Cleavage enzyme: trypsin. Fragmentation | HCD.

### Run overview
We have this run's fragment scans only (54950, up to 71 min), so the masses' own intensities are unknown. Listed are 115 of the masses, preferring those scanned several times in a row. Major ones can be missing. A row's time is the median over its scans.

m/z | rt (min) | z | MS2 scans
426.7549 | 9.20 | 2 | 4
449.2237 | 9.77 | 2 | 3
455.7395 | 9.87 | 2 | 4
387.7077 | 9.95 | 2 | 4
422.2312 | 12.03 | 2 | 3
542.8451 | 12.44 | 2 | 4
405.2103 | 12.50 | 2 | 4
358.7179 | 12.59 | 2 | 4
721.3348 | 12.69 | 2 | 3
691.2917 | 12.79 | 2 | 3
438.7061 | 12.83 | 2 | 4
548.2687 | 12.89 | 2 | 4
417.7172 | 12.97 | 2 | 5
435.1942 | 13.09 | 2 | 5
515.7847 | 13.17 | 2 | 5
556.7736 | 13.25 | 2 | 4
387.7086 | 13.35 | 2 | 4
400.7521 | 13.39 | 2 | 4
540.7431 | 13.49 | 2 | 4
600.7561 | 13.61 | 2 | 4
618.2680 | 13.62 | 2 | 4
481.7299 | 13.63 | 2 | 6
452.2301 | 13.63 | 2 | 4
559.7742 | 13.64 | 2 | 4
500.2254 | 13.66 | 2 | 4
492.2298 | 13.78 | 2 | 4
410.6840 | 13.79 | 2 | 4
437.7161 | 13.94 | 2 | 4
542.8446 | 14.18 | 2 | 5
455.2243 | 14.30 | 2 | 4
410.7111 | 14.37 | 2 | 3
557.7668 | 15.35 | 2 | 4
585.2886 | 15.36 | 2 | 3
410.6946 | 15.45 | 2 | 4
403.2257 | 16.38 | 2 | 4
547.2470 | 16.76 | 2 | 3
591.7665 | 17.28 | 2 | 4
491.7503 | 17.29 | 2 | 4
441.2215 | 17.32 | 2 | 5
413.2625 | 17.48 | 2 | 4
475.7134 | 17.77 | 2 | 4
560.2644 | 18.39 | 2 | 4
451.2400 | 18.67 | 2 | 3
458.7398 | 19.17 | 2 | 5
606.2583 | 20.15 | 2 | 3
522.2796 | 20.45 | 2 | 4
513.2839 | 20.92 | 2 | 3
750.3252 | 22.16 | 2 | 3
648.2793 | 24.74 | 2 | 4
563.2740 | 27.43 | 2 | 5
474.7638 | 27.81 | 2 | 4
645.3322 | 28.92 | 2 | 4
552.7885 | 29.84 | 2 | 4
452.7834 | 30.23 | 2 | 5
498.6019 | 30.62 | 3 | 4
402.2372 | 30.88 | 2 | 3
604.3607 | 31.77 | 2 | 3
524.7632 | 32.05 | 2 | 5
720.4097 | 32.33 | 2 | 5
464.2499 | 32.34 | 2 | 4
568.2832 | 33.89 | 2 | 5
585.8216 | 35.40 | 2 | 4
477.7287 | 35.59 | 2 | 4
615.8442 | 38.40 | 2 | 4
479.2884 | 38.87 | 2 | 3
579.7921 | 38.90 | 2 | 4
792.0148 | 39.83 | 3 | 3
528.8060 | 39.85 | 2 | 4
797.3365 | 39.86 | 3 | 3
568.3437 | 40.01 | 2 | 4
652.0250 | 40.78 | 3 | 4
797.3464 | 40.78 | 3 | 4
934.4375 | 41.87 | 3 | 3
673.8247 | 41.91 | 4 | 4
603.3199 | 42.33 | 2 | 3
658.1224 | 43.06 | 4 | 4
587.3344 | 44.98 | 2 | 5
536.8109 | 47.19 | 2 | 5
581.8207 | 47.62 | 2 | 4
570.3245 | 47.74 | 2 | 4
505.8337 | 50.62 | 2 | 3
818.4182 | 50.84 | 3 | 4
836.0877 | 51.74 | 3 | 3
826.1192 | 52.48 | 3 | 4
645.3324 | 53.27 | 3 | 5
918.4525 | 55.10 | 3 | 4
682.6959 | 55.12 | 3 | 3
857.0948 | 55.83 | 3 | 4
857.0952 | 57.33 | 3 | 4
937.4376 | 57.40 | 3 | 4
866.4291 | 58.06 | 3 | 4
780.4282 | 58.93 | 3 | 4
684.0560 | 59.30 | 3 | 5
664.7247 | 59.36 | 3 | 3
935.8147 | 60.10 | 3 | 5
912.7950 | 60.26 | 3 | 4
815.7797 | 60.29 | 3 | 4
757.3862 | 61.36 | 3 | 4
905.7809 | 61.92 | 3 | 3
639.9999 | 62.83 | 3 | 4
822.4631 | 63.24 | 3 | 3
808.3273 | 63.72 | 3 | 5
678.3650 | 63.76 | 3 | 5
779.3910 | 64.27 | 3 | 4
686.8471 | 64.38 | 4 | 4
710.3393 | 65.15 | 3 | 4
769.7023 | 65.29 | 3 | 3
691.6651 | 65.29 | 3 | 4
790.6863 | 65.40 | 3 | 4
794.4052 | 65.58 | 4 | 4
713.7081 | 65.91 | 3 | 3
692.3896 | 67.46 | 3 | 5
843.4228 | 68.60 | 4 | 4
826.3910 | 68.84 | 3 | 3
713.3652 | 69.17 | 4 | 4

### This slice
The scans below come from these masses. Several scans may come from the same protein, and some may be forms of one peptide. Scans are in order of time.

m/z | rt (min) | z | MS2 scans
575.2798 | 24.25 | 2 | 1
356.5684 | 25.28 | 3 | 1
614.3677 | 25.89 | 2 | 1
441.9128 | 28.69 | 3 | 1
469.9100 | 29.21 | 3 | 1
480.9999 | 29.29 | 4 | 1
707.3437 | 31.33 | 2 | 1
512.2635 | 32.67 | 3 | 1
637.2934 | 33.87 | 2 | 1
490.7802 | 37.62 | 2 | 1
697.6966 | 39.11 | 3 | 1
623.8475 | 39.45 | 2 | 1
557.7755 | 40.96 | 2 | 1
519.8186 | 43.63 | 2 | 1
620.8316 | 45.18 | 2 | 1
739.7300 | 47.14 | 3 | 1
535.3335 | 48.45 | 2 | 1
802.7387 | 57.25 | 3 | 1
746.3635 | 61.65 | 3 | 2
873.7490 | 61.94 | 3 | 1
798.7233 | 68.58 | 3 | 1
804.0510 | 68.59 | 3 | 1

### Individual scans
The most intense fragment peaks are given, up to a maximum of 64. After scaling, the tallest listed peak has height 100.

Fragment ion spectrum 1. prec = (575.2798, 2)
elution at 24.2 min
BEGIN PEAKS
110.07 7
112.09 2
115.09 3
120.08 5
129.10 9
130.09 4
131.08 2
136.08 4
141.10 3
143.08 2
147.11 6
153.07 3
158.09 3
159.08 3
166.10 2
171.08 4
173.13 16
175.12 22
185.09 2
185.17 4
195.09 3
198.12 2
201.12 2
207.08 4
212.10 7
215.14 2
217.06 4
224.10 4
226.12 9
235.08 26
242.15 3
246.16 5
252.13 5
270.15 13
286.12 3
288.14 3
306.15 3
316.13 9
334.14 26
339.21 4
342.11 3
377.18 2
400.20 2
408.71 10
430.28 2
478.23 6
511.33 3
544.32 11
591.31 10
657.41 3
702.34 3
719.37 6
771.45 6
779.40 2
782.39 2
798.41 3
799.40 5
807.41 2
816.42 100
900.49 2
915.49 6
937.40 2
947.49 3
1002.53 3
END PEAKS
Hits:
- M(ox)SVPQLTSDR	confident
Peak labels: [(175.12, "y1"), (377.18, "y3"), (478.23, "y4"), (591.31, "y5"), (719.37, "y6"), (816.42, "y7"), (408.71, "y7(2+)"), (915.49, "y8"), (1002.53, "y9"), (235.08, "b2"), (334.14, "b3"), (158.09, "y1-NH3"), (702.34, "y6-NH3"), (798.41, "y7-H2O"), (799.40, "y7-NH3"), (400.20, "y7-NH3(2+)"), (171.08, "b2-CH4SO"), (217.06, "b2-H2O"), (270.15, "b3-CH4SO"), (316.13, "b3-H2O"), (207.08, "a2"), (306.15, "a3"), (198.12, "internal-PQ-CO"), (215.14, "internal-LT"), (226.12, "internal-PQ"), (242.15, "internal-QL"), (339.21, "internal-PQL"), (112.09, "imm R-NH3")]

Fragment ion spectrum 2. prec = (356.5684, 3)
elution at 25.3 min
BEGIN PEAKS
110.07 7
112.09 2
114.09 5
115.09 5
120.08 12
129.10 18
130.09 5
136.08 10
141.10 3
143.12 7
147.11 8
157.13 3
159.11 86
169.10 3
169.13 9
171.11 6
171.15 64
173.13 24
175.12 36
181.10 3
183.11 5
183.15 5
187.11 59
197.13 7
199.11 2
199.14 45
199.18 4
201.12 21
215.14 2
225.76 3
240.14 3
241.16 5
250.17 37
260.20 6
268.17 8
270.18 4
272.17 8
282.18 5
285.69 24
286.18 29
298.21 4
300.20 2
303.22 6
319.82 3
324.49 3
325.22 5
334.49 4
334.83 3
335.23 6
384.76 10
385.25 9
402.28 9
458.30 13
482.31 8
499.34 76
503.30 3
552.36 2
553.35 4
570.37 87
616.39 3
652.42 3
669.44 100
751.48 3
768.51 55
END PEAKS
Hits:
- ISVVVAPVKR	confident
Peak labels: [(175.12, "y1"), (303.22, "y2"), (402.28, "y3"), (499.34, "y4"), (250.17, "y4(2+)"), (570.37, "y5"), (285.69, "y5(2+)"), (669.44, "y6"), (335.23, "y6(2+)"), (768.51, "y7"), (384.76, "y7(2+)"), (201.12, "b2"), (300.20, "b3"), (482.31, "y4-NH3"), (553.35, "y5-NH3"), (652.42, "y6-NH3"), (751.48, "y7-NH3"), (183.11, "b2-H2O"), (282.18, "b3-H2O"), (173.13, "a2"), (141.10, "internal-AP-CO"), (143.12, "internal-VA-CO"), (159.11, "internal-SV-CO"), (169.10, "internal-AP"), (169.13, "internal-PV-CO"), (171.11, "internal-VA"), (171.15, "internal-VV-CO"), (187.11, "internal-SV"), (197.13, "internal-PV"), (199.14, "internal-VV"), (268.17, "internal-VAP"), (270.18, "internal-VVA"), (286.18, "internal-SVV"), (298.21, "internal-VVV"), (325.22, "internal-PVK"), (112.09, "imm R-NH3")]

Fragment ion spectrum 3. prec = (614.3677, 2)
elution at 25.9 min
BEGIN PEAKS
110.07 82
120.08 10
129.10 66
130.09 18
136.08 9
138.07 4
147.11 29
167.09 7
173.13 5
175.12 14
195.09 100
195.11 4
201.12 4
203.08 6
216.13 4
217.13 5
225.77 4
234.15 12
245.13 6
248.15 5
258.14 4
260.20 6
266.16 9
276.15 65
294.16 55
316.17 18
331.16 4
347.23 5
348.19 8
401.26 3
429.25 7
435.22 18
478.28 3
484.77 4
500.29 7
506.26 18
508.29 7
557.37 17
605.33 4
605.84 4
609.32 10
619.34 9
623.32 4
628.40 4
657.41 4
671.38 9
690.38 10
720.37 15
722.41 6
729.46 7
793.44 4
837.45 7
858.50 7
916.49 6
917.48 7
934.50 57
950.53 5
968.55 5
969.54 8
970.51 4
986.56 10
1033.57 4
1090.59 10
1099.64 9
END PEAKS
Hits:
- KLQETAPLSLK	confident
Peak labels: [(147.11, "y1"), (260.20, "y2"), (347.23, "y3"), (557.37, "y5"), (628.40, "y6"), (729.46, "y7"), (858.50, "y8"), (986.56, "y9"), (1099.64, "y10"), (671.38, "b6"), (968.55, "b9"), (484.77, "b9(2+)"), (129.10, "y1-H2O"), (130.09, "y1-NH3"), (969.54, "y9-NH3"), (950.53, "b9-H2O")]
Likely co-fragmented peptide: HGVPFALASNSK/2 at m/z 614.32, with b2 195.09, y2 234.15, b3 294.16, y3 348.19, y4 435.22, y5 506.26, b6 609.32, y6 619.34, y7 690.38, b7 722.41, b8 793.44, y8 837.45, y9 934.50, y10 1033.57, y11 1090.59

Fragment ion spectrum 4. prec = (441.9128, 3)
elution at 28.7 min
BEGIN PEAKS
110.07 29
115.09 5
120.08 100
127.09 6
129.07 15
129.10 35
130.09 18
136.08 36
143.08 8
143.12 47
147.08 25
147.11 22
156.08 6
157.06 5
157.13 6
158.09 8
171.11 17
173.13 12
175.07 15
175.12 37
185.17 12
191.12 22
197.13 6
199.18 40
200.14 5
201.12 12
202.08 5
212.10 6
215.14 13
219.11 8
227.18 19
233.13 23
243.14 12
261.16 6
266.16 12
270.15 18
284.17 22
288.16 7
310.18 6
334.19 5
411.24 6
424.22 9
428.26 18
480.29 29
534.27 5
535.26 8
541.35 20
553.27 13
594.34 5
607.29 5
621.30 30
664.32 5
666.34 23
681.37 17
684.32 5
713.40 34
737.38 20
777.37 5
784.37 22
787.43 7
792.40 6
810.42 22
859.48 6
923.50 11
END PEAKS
Hits:
- SSLLLQ(deam)SNPVHK	confident
Peak labels: [(147.11, "y1"), (284.17, "y2"), (480.29, "y4"), (594.34, "y5"), (681.37, "y6"), (810.42, "y7"), (923.50, "y8"), (175.07, "b2"), (288.16, "b3"), (129.10, "y1-H2O"), (130.09, "y1-NH3"), (266.16, "y2-H2O"), (792.40, "y7-H2O"), (157.06, "b2-H2O"), (270.15, "b3-H2O"), (147.08, "a2"), (334.19, "internal-PVH"), (110.07, "imm H")]

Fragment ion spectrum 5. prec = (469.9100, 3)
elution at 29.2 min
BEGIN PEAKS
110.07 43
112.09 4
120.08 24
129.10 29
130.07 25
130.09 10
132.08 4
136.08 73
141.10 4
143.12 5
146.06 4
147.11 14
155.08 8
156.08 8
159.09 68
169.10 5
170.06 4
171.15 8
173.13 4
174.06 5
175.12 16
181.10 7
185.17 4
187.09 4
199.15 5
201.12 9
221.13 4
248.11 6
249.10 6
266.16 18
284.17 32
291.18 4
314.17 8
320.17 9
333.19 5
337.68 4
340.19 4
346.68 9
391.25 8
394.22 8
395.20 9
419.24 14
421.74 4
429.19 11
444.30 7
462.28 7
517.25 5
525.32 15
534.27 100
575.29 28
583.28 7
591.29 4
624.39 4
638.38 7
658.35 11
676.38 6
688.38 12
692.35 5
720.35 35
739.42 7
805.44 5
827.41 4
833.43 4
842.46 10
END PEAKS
Hits:
- RYVDWLYQHK	confident
Peak labels: [(147.11, "y1"), (284.17, "y2"), (575.29, "y4"), (688.38, "y5"), (320.17, "b2"), (419.24, "b3"), (534.27, "b4"), (720.35, "b5"), (833.43, "b6"), (129.10, "y1-H2O"), (130.09, "y1-NH3"), (266.16, "y2-H2O"), (394.22, "y3-H2O"), (395.20, "y3-NH3"), (391.25, "a3"), (692.35, "a5"), (805.44, "a6"), (429.19, "internal-YQH"), (591.29, "internal-WLYQ"), (110.07, "imm H"), (112.09, "imm R-NH3"), (136.08, "imm Y"), (159.09, "imm W")]

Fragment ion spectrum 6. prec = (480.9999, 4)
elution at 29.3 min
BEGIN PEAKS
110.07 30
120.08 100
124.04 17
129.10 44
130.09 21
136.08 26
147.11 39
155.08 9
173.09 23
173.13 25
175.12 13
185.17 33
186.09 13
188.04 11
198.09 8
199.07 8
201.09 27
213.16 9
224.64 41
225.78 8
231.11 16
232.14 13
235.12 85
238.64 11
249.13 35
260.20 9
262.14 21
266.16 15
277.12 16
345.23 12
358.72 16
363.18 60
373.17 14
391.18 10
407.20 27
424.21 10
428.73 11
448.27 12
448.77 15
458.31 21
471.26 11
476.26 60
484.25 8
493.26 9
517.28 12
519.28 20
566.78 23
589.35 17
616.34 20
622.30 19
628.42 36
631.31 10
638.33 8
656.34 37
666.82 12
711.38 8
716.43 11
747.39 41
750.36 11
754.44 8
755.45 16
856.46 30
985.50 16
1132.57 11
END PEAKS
Hits:
- PHQLLAEFESIHKEDK	confident
Peak labels: [(147.11, "y1"), (262.14, "y2"), (391.18, "y3"), (519.28, "y4"), (656.34, "y5"), (856.46, "y7"), (428.73, "y7(2+)"), (985.50, "y8"), (493.26, "y8(2+)"), (1132.57, "y9"), (566.78, "y9(2+)"), (631.31, "y10(2+)"), (666.82, "y11(2+)"), (235.12, "b2"), (363.18, "b3"), (476.26, "b4"), (238.64, "b4(2+)"), (589.35, "b5"), (129.10, "y1-H2O"), (130.09, "y1-NH3"), (373.17, "y3-H2O"), (638.33, "y5-H2O"), (484.25, "y8-H2O(2+)"), (622.30, "y10-H2O(2+)"), (448.27, "a4"), (173.09, "internal-AE-CO"), (201.09, "internal-AE"), (249.13, "internal-EF-CO"), (266.16, "internal-HK"), (277.12, "internal-EF"), (110.07, "imm H"), (120.08, "imm F")]

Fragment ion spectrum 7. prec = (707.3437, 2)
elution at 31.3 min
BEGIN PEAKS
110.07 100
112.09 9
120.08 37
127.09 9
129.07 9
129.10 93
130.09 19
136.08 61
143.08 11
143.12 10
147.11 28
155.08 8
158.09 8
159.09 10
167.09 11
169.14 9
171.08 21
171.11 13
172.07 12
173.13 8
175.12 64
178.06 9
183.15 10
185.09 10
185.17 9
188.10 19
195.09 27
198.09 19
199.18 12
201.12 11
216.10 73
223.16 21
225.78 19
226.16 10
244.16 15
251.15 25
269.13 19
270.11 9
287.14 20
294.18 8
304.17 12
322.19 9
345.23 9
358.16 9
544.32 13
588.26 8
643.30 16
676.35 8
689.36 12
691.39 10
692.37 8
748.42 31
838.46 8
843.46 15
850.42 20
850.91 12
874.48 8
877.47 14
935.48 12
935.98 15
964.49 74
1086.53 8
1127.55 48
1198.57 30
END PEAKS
Hits:
- NTAYSEGFQAGIR	confident
Peak labels: [(175.12, "y1"), (345.23, "y3"), (544.32, "y5"), (691.39, "y6"), (748.42, "y7"), (877.47, "y8"), (964.49, "y9"), (1127.55, "y10"), (1198.57, "y11"), (216.10, "b2"), (287.14, "b3"), (158.09, "y1-NH3"), (198.09, "b2-H2O"), (269.13, "b3-H2O"), (270.11, "b3-NH3"), (188.10, "a2"), (129.07, "internal-AG"), (143.12, "internal-GI-CO"), (171.11, "internal-GI"), (112.09, "imm R-NH3"), (120.08, "imm F"), (136.08, "imm Y")]

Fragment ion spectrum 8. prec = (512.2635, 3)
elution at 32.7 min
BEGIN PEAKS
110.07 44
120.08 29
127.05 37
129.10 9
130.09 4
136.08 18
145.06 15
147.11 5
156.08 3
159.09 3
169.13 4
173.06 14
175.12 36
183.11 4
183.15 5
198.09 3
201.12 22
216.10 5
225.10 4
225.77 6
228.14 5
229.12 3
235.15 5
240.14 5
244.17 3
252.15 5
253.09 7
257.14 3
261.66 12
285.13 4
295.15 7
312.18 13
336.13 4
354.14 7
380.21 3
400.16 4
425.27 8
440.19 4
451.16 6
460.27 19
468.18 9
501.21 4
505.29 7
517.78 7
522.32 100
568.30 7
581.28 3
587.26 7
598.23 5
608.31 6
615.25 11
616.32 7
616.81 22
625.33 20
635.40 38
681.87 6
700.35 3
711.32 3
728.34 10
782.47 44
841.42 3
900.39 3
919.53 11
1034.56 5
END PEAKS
Hits:
- GDINTDHFLPIHR	confident
Peak labels: [(175.12, "y1"), (312.18, "y2"), (425.27, "y3"), (522.32, "y4"), (261.66, "y4(2+)"), (635.40, "y5"), (782.47, "y6"), (919.53, "y7"), (460.27, "y7(2+)"), (1034.56, "y8"), (517.78, "y8(2+)"), (568.30, "y9(2+)"), (625.33, "y10(2+)"), (681.87, "y11(2+)"), (173.06, "b2"), (900.39, "b8"), (295.15, "y2-NH3"), (505.29, "y4-NH3"), (616.32, "y10-H2O(2+)"), (616.81, "y10-NH3(2+)"), (145.06, "a2"), (198.09, "internal-NT-H2O"), (201.12, "internal-DI-CO"), (216.10, "internal-NT"), (225.10, "internal-DH-CO"), (228.14, "internal-IN"), (229.12, "internal-DI"), (253.09, "internal-DH"), (257.14, "internal-HF-CO"), (285.13, "internal-HF"), (336.13, "internal-TDH-H2O"), (354.14, "internal-TDH"), (400.16, "internal-DHF"), (468.18, "internal-NTDH"), (501.21, "internal-TDHF"), (110.07, "imm H"), (120.08, "imm F")]

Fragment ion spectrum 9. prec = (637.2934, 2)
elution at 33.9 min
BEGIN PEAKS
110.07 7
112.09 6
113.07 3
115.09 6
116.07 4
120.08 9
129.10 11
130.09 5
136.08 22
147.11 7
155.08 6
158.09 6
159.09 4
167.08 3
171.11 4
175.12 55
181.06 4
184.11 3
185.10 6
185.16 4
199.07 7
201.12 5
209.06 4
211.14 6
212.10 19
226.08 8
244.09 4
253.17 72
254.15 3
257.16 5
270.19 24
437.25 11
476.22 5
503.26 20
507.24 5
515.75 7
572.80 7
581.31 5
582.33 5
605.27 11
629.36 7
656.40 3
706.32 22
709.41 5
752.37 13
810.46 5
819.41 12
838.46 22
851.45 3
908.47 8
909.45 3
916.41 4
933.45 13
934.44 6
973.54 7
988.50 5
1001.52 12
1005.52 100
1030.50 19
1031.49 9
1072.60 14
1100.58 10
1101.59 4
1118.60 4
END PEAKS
Hits:
- ENPNLTEWDR	confident
Peak labels: [(175.12, "y1"), (476.22, "y3"), (605.27, "y4"), (706.32, "y5"), (819.41, "y6"), (933.45, "y7"), (1030.50, "y8"), (515.75, "y8(2+)"), (244.09, "b2"), (158.09, "y1-NH3"), (507.24, "y8-NH3(2+)"), (226.08, "b2-H2O"), (112.09, "imm R-NH3"), (159.09, "imm W")]
Likely co-fragmented peptide: LRPGVWEYVR/2 at m/z 637.85, with b2 270.19, y3 437.25, y5 752.37, b7 838.46, y6 851.45, y7 908.47, y8 1005.52

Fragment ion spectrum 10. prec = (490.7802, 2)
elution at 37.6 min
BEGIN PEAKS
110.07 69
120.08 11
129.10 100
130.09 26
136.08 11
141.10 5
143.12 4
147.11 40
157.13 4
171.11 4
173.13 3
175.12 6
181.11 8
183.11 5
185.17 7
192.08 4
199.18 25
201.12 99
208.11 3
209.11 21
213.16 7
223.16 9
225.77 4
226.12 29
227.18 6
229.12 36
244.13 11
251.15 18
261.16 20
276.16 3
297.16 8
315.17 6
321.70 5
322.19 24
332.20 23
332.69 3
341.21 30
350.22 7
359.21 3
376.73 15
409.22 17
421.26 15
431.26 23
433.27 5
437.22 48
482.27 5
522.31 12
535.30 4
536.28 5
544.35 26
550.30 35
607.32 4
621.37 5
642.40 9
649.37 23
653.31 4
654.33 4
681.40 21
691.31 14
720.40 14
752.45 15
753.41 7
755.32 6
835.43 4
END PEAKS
Hits:
- DLAHLVANK	confident
Peak labels: [(147.11, "y1"), (261.16, "y2"), (332.20, "y3"), (431.26, "y4"), (544.35, "y5"), (681.40, "y6"), (341.21, "y6(2+)"), (752.45, "y7"), (376.73, "y7(2+)"), (433.27, "y8(2+)"), (229.12, "b2"), (437.22, "b4"), (550.30, "b5"), (649.37, "b6"), (720.40, "b7"), (129.10, "y1-H2O"), (130.09, "y1-NH3"), (244.13, "y2-NH3"), (315.17, "y3-NH3"), (332.69, "y6-NH3(2+)"), (409.22, "b8-NH3(2+)"), (201.12, "a2"), (522.31, "a5"), (482.27, "prec-NH3(2+)"), (143.12, "internal-VA-CO"), (171.11, "internal-VA"), (185.17, "internal-LV-CO"), (213.16, "internal-LV"), (223.16, "internal-HL-CO"), (251.15, "internal-HL"), (322.19, "internal-LAH"), (350.22, "internal-HLV"), (421.26, "internal-AHLV"), (110.07, "imm H")]

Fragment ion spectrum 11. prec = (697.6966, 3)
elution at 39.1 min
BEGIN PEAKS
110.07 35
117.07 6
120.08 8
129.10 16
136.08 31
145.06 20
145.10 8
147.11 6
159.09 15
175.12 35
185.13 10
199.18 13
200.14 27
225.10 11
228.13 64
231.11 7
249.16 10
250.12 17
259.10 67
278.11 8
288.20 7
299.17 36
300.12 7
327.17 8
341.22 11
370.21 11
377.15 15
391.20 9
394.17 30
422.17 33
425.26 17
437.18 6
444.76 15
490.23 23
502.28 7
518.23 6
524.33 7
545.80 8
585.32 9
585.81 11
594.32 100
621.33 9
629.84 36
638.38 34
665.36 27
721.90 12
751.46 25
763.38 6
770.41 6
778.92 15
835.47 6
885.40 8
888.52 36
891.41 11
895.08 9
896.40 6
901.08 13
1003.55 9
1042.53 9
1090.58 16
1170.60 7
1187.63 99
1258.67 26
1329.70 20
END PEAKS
Hits:
- SGNYINLAAPSDHINVHLR	confident
Peak labels: [(175.12, "y1"), (288.20, "y2"), (425.26, "y3"), (524.33, "y4"), (638.38, "y5"), (751.46, "y6"), (888.52, "y7"), (444.76, "y7(2+)"), (1003.55, "y8"), (502.28, "y8(2+)"), (1090.58, "y9"), (545.80, "y9(2+)"), (1187.63, "y10"), (594.32, "y10(2+)"), (1258.67, "y11"), (629.84, "y11(2+)"), (1329.70, "y12"), (665.36, "y12(2+)"), (721.90, "y13(2+)"), (778.92, "y14(2+)"), (835.47, "y15(2+)"), (145.06, "b2"), (259.10, "b3"), (422.17, "b4"), (1170.60, "y10-NH3"), (585.32, "y10-H2O(2+)"), (585.81, "y10-NH3(2+)"), (770.41, "y14-NH3(2+)"), (518.23, "b5-NH3"), (117.07, "a2"), (231.11, "a3"), (394.17, "a4"), (185.13, "internal-LA"), (200.14, "internal-IN-CO"), (228.13, "internal-IN"), (250.12, "internal-NY-CO"), (278.11, "internal-NY"), (299.17, "internal-NLA"), (300.12, "internal-PSD"), (327.17, "internal-AAPS"), (341.22, "internal-INL"), (370.21, "internal-NLAA"), (391.20, "internal-NYI"), (437.18, "internal-PSDH"), (110.07, "imm H"), (136.08, "imm Y")]

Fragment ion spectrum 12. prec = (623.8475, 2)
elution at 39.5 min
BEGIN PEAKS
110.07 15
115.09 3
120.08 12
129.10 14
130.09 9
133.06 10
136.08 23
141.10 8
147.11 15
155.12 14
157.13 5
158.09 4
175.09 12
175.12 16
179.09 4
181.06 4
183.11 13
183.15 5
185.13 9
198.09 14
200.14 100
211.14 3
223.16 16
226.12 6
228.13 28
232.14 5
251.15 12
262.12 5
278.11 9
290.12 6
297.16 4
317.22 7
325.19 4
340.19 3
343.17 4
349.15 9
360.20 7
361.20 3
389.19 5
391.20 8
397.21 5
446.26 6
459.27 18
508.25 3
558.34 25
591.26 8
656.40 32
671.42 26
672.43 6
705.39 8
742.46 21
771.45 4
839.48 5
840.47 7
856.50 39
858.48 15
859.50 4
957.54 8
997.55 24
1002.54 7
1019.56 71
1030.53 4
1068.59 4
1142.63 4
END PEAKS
Hits:
- NIYNALVVQGR	confident
Peak labels: [(175.12, "y1"), (232.14, "y2"), (360.20, "y3"), (459.27, "y4"), (558.34, "y5"), (671.42, "y6"), (742.46, "y7"), (856.50, "y8"), (1019.56, "y9"), (228.13, "b2"), (391.20, "b3"), (158.09, "y1-NH3"), (343.17, "y3-NH3"), (1002.54, "y9-NH3"), (997.55, "b9-H2O"), (200.14, "a2"), (157.13, "internal-AL-CO"), (185.13, "internal-AL"), (278.11, "internal-YN"), (349.15, "internal-YNA"), (136.08, "imm Y")]

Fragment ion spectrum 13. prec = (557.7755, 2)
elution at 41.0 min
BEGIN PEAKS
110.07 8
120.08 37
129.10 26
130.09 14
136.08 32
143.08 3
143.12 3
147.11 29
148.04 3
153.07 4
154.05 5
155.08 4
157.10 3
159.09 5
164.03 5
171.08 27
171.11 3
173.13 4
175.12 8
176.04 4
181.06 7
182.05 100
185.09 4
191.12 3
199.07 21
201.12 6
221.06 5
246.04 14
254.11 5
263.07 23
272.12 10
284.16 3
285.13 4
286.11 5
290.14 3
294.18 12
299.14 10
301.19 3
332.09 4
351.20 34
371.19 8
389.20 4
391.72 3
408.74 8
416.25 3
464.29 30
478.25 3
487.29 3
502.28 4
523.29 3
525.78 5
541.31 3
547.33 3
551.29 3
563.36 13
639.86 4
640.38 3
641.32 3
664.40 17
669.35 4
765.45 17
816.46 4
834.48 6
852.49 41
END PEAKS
Hits:
- DM(ox)STTVLGFK	confident
Peak labels: [(147.11, "y1"), (294.18, "y2"), (351.20, "y3"), (464.29, "y4"), (563.36, "y5"), (664.40, "y6"), (765.45, "y7"), (852.49, "y8"), (263.07, "b2"), (129.10, "y1-H2O"), (130.09, "y1-NH3"), (834.48, "y8-H2O"), (199.07, "b2-CH4SO"), (286.11, "b3-CH4SO"), (332.09, "b3-H2O"), (525.78, "prec-CH4SO(2+)"), (272.12, "internal-STT-H2O"), (290.14, "internal-STT"), (120.08, "imm F")]

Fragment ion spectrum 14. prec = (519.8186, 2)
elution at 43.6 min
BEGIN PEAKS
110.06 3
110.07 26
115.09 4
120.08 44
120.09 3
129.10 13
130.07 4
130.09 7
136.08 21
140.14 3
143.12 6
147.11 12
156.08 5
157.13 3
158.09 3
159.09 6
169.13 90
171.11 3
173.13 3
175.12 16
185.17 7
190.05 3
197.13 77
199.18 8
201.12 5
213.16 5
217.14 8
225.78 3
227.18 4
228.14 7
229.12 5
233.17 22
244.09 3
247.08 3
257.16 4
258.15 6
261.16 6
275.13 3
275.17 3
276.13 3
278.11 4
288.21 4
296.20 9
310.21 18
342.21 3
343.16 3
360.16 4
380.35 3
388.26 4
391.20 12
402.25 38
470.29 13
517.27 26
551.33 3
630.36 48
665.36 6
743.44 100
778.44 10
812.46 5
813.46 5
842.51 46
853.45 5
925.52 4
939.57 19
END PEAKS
Hits:
- VPVLLDGGIR	confident
Peak labels: [(175.12, "y1"), (288.21, "y2"), (402.25, "y4"), (517.27, "y5"), (630.36, "y6"), (743.44, "y7"), (842.51, "y8"), (939.57, "y9"), (470.29, "y9(2+)"), (197.13, "b2"), (296.20, "b3"), (158.09, "y1-NH3"), (169.13, "a2"), (143.12, "internal-GI-CO"), (171.11, "internal-GI"), (185.17, "internal-VL-CO"), (199.18, "internal-LL-CO"), (201.12, "internal-LD-CO"), (213.16, "internal-VL"), (227.18, "internal-LL"), (228.14, "internal-GGI"), (229.12, "internal-LD"), (310.21, "internal-PVL"), (342.21, "internal-LLD"), (343.16, "internal-LDGG")]

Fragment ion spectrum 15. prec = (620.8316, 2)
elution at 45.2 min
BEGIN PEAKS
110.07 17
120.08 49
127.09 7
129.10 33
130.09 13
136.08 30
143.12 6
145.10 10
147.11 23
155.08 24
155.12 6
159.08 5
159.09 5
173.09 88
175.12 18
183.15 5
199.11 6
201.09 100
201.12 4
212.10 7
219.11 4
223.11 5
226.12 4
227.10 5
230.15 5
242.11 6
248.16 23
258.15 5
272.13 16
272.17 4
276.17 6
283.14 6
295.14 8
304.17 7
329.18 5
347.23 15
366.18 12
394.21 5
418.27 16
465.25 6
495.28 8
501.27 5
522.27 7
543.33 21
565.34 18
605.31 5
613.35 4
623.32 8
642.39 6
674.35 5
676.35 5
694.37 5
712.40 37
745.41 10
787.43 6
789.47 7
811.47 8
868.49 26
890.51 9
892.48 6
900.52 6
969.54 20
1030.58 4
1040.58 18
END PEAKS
Hits:
- AEATGVFFAVTK	confident
Peak labels: [(147.11, "y1"), (248.16, "y2"), (347.23, "y3"), (418.27, "y4"), (565.34, "y5"), (712.40, "y6"), (811.47, "y7"), (868.49, "y8"), (969.54, "y9"), (1040.58, "y10"), (201.09, "b2"), (272.13, "b3"), (129.10, "y1-H2O"), (130.09, "y1-NH3"), (230.15, "y2-H2O"), (173.09, "a2"), (159.08, "internal-TG"), (201.12, "internal-VT"), (219.11, "internal-FA"), (258.15, "internal-TGV"), (295.14, "internal-FF"), (304.17, "internal-GVF"), (329.18, "internal-ATGV"), (366.18, "internal-FFA"), (394.21, "internal-VFF"), (465.25, "internal-VFFA"), (120.08, "imm F")]

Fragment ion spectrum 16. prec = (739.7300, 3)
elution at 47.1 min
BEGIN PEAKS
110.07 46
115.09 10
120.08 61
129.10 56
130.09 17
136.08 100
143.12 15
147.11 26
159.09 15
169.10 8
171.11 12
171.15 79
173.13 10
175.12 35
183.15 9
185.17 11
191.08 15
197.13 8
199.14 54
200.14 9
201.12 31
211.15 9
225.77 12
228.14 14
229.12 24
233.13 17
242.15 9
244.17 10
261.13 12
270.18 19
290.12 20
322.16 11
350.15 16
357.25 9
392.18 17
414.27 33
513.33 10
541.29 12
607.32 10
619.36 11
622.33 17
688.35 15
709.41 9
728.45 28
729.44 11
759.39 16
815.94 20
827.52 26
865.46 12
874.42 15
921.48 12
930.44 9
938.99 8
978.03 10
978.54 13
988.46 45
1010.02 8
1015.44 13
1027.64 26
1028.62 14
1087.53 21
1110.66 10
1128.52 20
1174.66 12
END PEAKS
Hits:
- VVAAM(ox)VNNDLM(ox)SLVNTRPLK	confident
Peak labels: [(147.11, "y1"), (357.25, "y3"), (728.45, "y6"), (827.52, "y7"), (1027.64, "y9"), (1174.66, "y10"), (815.94, "y14(2+)"), (865.46, "y15(2+)"), (938.99, "y16(2+)"), (1010.02, "y18(2+)"), (199.14, "b2"), (270.18, "b3"), (930.44, "b9"), (129.10, "y1-H2O"), (130.09, "y1-NH3"), (1110.66, "y10-CH4SO"), (978.03, "y18-CH4SO(2+)"), (171.15, "a2"), (242.15, "internal-VAA"), (290.12, "internal-AAM(ox)")]

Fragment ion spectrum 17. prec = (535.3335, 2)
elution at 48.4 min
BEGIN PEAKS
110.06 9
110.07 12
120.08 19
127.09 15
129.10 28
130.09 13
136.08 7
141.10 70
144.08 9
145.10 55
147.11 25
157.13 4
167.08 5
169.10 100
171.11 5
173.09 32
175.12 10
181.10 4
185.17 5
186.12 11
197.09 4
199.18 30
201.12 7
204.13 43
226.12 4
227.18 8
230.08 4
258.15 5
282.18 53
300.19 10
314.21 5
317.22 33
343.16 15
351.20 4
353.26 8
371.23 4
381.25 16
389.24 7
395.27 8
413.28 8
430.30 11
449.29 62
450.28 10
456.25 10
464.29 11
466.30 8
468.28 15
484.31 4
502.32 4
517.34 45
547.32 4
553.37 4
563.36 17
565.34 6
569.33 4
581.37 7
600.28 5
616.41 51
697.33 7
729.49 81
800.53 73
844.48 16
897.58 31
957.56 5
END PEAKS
Hits:
- ATPALVSILGK	confident
Peak labels: [(147.11, "y1"), (204.13, "y2"), (317.22, "y3"), (430.30, "y4"), (517.34, "y5"), (616.41, "y6"), (729.49, "y7"), (800.53, "y8"), (897.58, "y9"), (449.29, "y9(2+)"), (173.09, "b2"), (129.10, "y1-H2O"), (130.09, "y1-NH3"), (186.12, "y2-H2O"), (300.19, "y3-NH3"), (413.28, "y4-NH3"), (145.10, "a2"), (141.10, "internal-PA-CO"), (169.10, "internal-PA"), (171.11, "internal-LG"), (201.12, "internal-SI"), (282.18, "internal-PAL"), (314.21, "internal-SIL"), (371.23, "internal-ALVS"), (381.25, "internal-PALV"), (468.28, "internal-PALVS")]
Likely co-fragmented peptide: LLNDLLIEK/2 at m/z 535.83, with b2 227.18, y3 389.24, b4 456.25, y4 502.32, b5 569.33, y7 844.48, y8 957.56

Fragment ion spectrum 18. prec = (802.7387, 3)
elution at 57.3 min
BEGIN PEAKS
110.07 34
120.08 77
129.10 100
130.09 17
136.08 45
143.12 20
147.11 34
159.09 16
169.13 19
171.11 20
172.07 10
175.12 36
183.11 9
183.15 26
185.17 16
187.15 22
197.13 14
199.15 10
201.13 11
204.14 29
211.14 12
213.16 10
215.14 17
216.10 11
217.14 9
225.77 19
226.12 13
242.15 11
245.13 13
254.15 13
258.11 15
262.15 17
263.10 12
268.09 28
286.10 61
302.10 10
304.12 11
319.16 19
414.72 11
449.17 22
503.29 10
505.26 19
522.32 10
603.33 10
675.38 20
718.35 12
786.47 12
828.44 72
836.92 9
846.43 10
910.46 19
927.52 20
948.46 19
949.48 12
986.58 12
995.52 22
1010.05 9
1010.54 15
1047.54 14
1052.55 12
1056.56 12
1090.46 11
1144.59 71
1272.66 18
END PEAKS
Hits:
- DSTLGIFDADVKPVGTDGISVDGK	confident
Peak labels: [(147.11, "y1"), (204.14, "y2"), (319.16, "y3"), (505.26, "y5"), (675.38, "y7"), (948.46, "y10"), (1047.54, "y11"), (1144.59, "y12"), (1272.66, "y13"), (836.92, "y17(2+)"), (910.46, "y18(2+)"), (995.52, "y20(2+)"), (304.12, "b3"), (129.10, "y1-H2O"), (130.09, "y1-NH3"), (286.10, "b3-H2O"), (254.15, "internal-PVG"), (302.10, "internal-DAD"), (449.17, "internal-FDAD"), (120.08, "imm F")]

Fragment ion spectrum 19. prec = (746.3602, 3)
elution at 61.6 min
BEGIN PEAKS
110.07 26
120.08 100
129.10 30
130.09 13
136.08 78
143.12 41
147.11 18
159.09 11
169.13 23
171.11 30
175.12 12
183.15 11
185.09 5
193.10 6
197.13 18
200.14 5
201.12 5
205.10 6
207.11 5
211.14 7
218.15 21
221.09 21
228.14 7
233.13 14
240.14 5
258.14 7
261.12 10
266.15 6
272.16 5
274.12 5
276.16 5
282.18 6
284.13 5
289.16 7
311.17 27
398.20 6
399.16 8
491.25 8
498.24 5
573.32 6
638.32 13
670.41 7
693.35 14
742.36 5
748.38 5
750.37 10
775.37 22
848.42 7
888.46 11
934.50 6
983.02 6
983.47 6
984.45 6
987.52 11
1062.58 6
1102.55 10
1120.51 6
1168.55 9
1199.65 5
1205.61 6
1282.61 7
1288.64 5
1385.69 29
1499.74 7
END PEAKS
Hits:
- YGFSSPVNPWDVIHFTGDAK	confident
Peak labels: [(147.11, "y1"), (218.15, "y2"), (491.25, "y5"), (638.32, "y6"), (775.37, "y7"), (888.46, "y8"), (987.52, "y9"), (1102.55, "y10"), (1288.64, "y11"), (1385.69, "y12"), (693.35, "y12(2+)"), (1499.74, "y13"), (750.37, "y13(2+)"), (848.42, "y15(2+)"), (221.09, "b2"), (129.10, "y1-H2O"), (130.09, "y1-NH3"), (200.14, "y2-H2O"), (201.12, "y2-NH3"), (193.10, "a2"), (169.13, "internal-PV-CO"), (185.09, "internal-SP"), (197.13, "internal-PV"), (205.10, "internal-GF"), (311.17, "internal-PVN"), (398.20, "internal-SPVN"), (399.16, "internal-PWD"), (748.38, "internal-PWDVIH"), (110.07, "imm H"), (120.08, "imm F"), (136.08, "imm Y"), (159.09, "imm W")]

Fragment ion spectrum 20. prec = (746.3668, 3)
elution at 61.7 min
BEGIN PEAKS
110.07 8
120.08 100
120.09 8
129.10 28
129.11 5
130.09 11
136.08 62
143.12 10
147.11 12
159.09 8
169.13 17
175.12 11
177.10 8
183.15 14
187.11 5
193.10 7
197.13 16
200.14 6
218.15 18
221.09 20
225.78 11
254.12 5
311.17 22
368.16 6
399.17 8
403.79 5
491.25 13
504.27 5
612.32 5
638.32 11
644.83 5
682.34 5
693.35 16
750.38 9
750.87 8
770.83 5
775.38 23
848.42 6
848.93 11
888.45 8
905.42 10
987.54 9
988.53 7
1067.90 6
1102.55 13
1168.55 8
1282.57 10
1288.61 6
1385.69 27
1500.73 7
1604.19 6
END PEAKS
The same precursor as scan 19 and at about the same time. Shared peaks include that scan's y6, y7, y8, y9, y10, y12, y12(2+) and y15(2+).
Hits:
- YGFSSPVNPWDVIHFTGDAK	probable
Peak labels: [(147.11, "y1"), (218.15, "y2"), (491.25, "y5"), (638.32, "y6"), (775.38, "y7"), (888.45, "y8"), (987.54, "y9"), (1102.55, "y10"), (1288.61, "y11"), (644.83, "y11(2+)"), (1385.69, "y12"), (693.35, "y12(2+)"), (848.42, "y15(2+)"), (221.09, "b2"), (368.16, "b3"), (129.10, "y1-H2O"), (130.09, "y1-NH3"), (200.14, "y2-H2O"), (193.10, "a2"), (169.13, "internal-PV-CO"), (197.13, "internal-PV"), (311.17, "internal-PVN"), (399.17, "internal-PWD"), (110.07, "imm H"), (120.08, "imm F"), (136.08, "imm Y"), (159.09, "imm W"), (848.93, "y15(2+)+i")]

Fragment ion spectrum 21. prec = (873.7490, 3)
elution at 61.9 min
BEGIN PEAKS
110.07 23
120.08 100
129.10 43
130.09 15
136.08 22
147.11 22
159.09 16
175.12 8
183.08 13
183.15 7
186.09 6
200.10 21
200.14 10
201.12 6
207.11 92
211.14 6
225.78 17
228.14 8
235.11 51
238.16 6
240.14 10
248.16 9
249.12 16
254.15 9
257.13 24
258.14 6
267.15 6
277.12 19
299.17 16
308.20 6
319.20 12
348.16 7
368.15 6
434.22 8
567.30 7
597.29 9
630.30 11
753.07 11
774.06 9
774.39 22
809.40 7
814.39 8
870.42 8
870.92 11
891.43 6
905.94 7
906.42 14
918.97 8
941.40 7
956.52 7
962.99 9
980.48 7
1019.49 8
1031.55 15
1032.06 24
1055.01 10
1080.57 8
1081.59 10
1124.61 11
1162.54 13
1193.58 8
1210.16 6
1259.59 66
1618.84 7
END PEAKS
Hits:
- SFFEANLALTEHPPSFSFYDATK	confident
Peak labels: [(147.11, "y1"), (248.16, "y2"), (319.20, "y3"), (434.22, "y4"), (597.29, "y5"), (1162.54, "y10"), (1259.59, "y11"), (630.30, "y11(2+)"), (870.42, "y15(2+)"), (905.94, "y16(2+)"), (1019.49, "y18(2+)"), (1055.01, "y19(2+)"), (235.11, "b2"), (809.40, "b7"), (129.10, "y1-H2O"), (130.09, "y1-NH3"), (207.11, "a2"), (186.09, "internal-AN"), (200.14, "internal-NL-CO"), (228.14, "internal-NL"), (249.12, "internal-FE-CO"), (277.12, "internal-FE"), (299.17, "internal-ANL"), (348.16, "internal-FEA"), (368.15, "internal-TEH"), (110.07, "imm H"), (120.08, "imm F"), (136.08, "imm Y"), (870.92, "y15(2+)+i")]

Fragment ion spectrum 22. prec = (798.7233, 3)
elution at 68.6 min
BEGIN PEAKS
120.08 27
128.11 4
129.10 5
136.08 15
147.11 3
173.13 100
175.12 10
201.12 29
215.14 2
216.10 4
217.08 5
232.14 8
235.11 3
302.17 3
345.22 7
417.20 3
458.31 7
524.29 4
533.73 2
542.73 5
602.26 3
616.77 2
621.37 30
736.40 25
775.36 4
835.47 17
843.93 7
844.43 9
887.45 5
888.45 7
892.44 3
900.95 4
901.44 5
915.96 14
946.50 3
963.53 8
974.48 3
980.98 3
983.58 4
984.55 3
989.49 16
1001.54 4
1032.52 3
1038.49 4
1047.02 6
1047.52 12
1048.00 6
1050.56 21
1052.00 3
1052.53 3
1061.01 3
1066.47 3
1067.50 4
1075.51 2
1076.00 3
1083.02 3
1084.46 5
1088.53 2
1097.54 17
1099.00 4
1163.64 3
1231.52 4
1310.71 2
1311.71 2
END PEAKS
Hits:
- SITDFGSPEQFLSQVDYLLGR, carrying a sodium ion in place of a proton (+21.982 Da) at an undetermined site	probable
Peak labels: [(175.12, "y1"), (232.14, "y2"), (345.22, "y3"), (458.31, "y4"), (621.37, "y5"), (736.40, "y6"), (835.47, "y7"), (963.53, "y8"), (1050.56, "y9"), (1163.64, "y10"), (1310.71, "y11"), (843.93, "y14(2+)"), (887.45, "y15(2+)"), (915.96, "y16(2+)"), (989.49, "y17(2+)"), (1097.54, "y19(2+)"), (201.12, "b2"), (302.17, "b3"), (417.20, "b4"), (1084.46, "b10"), (1231.52, "b11"), (946.50, "y8-NH3"), (980.98, "y17-NH3(2+)"), (1038.49, "y18-NH3(2+)"), (1088.53, "y19-H2O(2+)"), (173.13, "a2"), (215.14, "internal-IT"), (216.10, "internal-SQ"), (217.08, "internal-TD"), (120.08, "imm F"), (136.08, "imm Y"), (844.43, "y14(2+)+i")]

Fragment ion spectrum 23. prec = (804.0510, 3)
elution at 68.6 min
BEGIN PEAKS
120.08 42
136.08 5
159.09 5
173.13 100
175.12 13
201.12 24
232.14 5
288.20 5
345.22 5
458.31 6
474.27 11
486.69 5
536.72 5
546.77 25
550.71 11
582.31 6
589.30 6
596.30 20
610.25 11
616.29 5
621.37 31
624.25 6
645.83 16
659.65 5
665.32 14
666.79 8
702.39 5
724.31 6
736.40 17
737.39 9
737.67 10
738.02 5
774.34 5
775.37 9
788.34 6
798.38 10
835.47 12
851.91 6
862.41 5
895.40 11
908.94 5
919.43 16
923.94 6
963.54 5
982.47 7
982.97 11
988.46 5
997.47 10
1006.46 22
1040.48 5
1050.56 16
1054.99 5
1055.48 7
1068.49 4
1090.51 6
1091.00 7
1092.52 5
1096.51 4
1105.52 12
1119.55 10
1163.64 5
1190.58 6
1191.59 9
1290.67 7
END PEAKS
Compared with scan 22, this peptide measures about 15.98 Da heavier. The peaks in common include that scan's y2, y3, y4, y5, y6, y7, y9 and y10. Moved by the same mass, divided by the ion's charge: that scan's y14(2+) to 851.91, y16(2+) to 923.94, y17(2+) to 997.47, y19(2+) to 1105.52.
Hits:
- SITDFGSPEQFLSQVDYLLGR + a potassium ion in place of a proton (+37.956 Da) (site open)	probable
Peak labels: [(175.12, "y1"), (232.14, "y2"), (345.22, "y3"), (458.31, "y4"), (621.37, "y5"), (736.40, "y6"), (835.47, "y7"), (1050.56, "y9"), (1163.64, "y10"), (851.91, "y14(2+)"), (923.94, "y16(2+)"), (997.47, "y17(2+)"), (1054.99, "y18(2+)"), (1105.52, "y19(2+)"), (201.12, "b2"), (1096.51, "y19-H2O(2+)"), (173.13, "a2"), (798.38, "prec-NH3(3+)"), (120.08, "imm F"), (136.08, "imm Y")]

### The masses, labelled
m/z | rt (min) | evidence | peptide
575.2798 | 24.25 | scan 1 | M(ox)SVPQLTSDR
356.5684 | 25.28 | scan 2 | ISVVVAPVKR
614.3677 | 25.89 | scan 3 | KLQETAPLSLK
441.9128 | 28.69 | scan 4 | SSLLLQ(deam)SNPVHK
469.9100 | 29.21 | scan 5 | RYVDWLYQHK
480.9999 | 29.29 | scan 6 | PHQLLAEFESIHKEDK
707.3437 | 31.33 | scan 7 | NTAYSEGFQAGIR
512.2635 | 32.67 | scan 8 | GDINTDHFLPIHR
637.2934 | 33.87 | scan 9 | ENPNLTEWDR
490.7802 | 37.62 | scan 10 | DLAHLVANK
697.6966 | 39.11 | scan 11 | SGNYINLAAPSDHINVHLR
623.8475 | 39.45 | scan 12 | NIYNALVVQGR
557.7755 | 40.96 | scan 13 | DM(ox)STTVLGFK
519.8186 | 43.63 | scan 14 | VPVLLDGGIR
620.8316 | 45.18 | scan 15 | AEATGVFFAVTK
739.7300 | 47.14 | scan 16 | VVAAM(ox)VNNDLM(ox)SLVNTRPLK
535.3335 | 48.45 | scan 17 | ATPALVSILGK
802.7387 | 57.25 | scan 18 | DSTLGIFDADVKPVGTDGISVDGK
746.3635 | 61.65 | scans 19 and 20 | YGFSSPVNPWDVIHFTGDAK
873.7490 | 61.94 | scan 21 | SFFEANLALTEHPPSFSFYDATK
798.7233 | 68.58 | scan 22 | SITDFGSPEQFLSQVDYLLGR and a sodium ion in place of a proton (+21.982 Da), position not fixed by the fragments
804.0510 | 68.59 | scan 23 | SITDFGSPEQFLSQVDYLLGR, carrying a potassium ion in place of a proton (+37.956 Da) at an undetermined site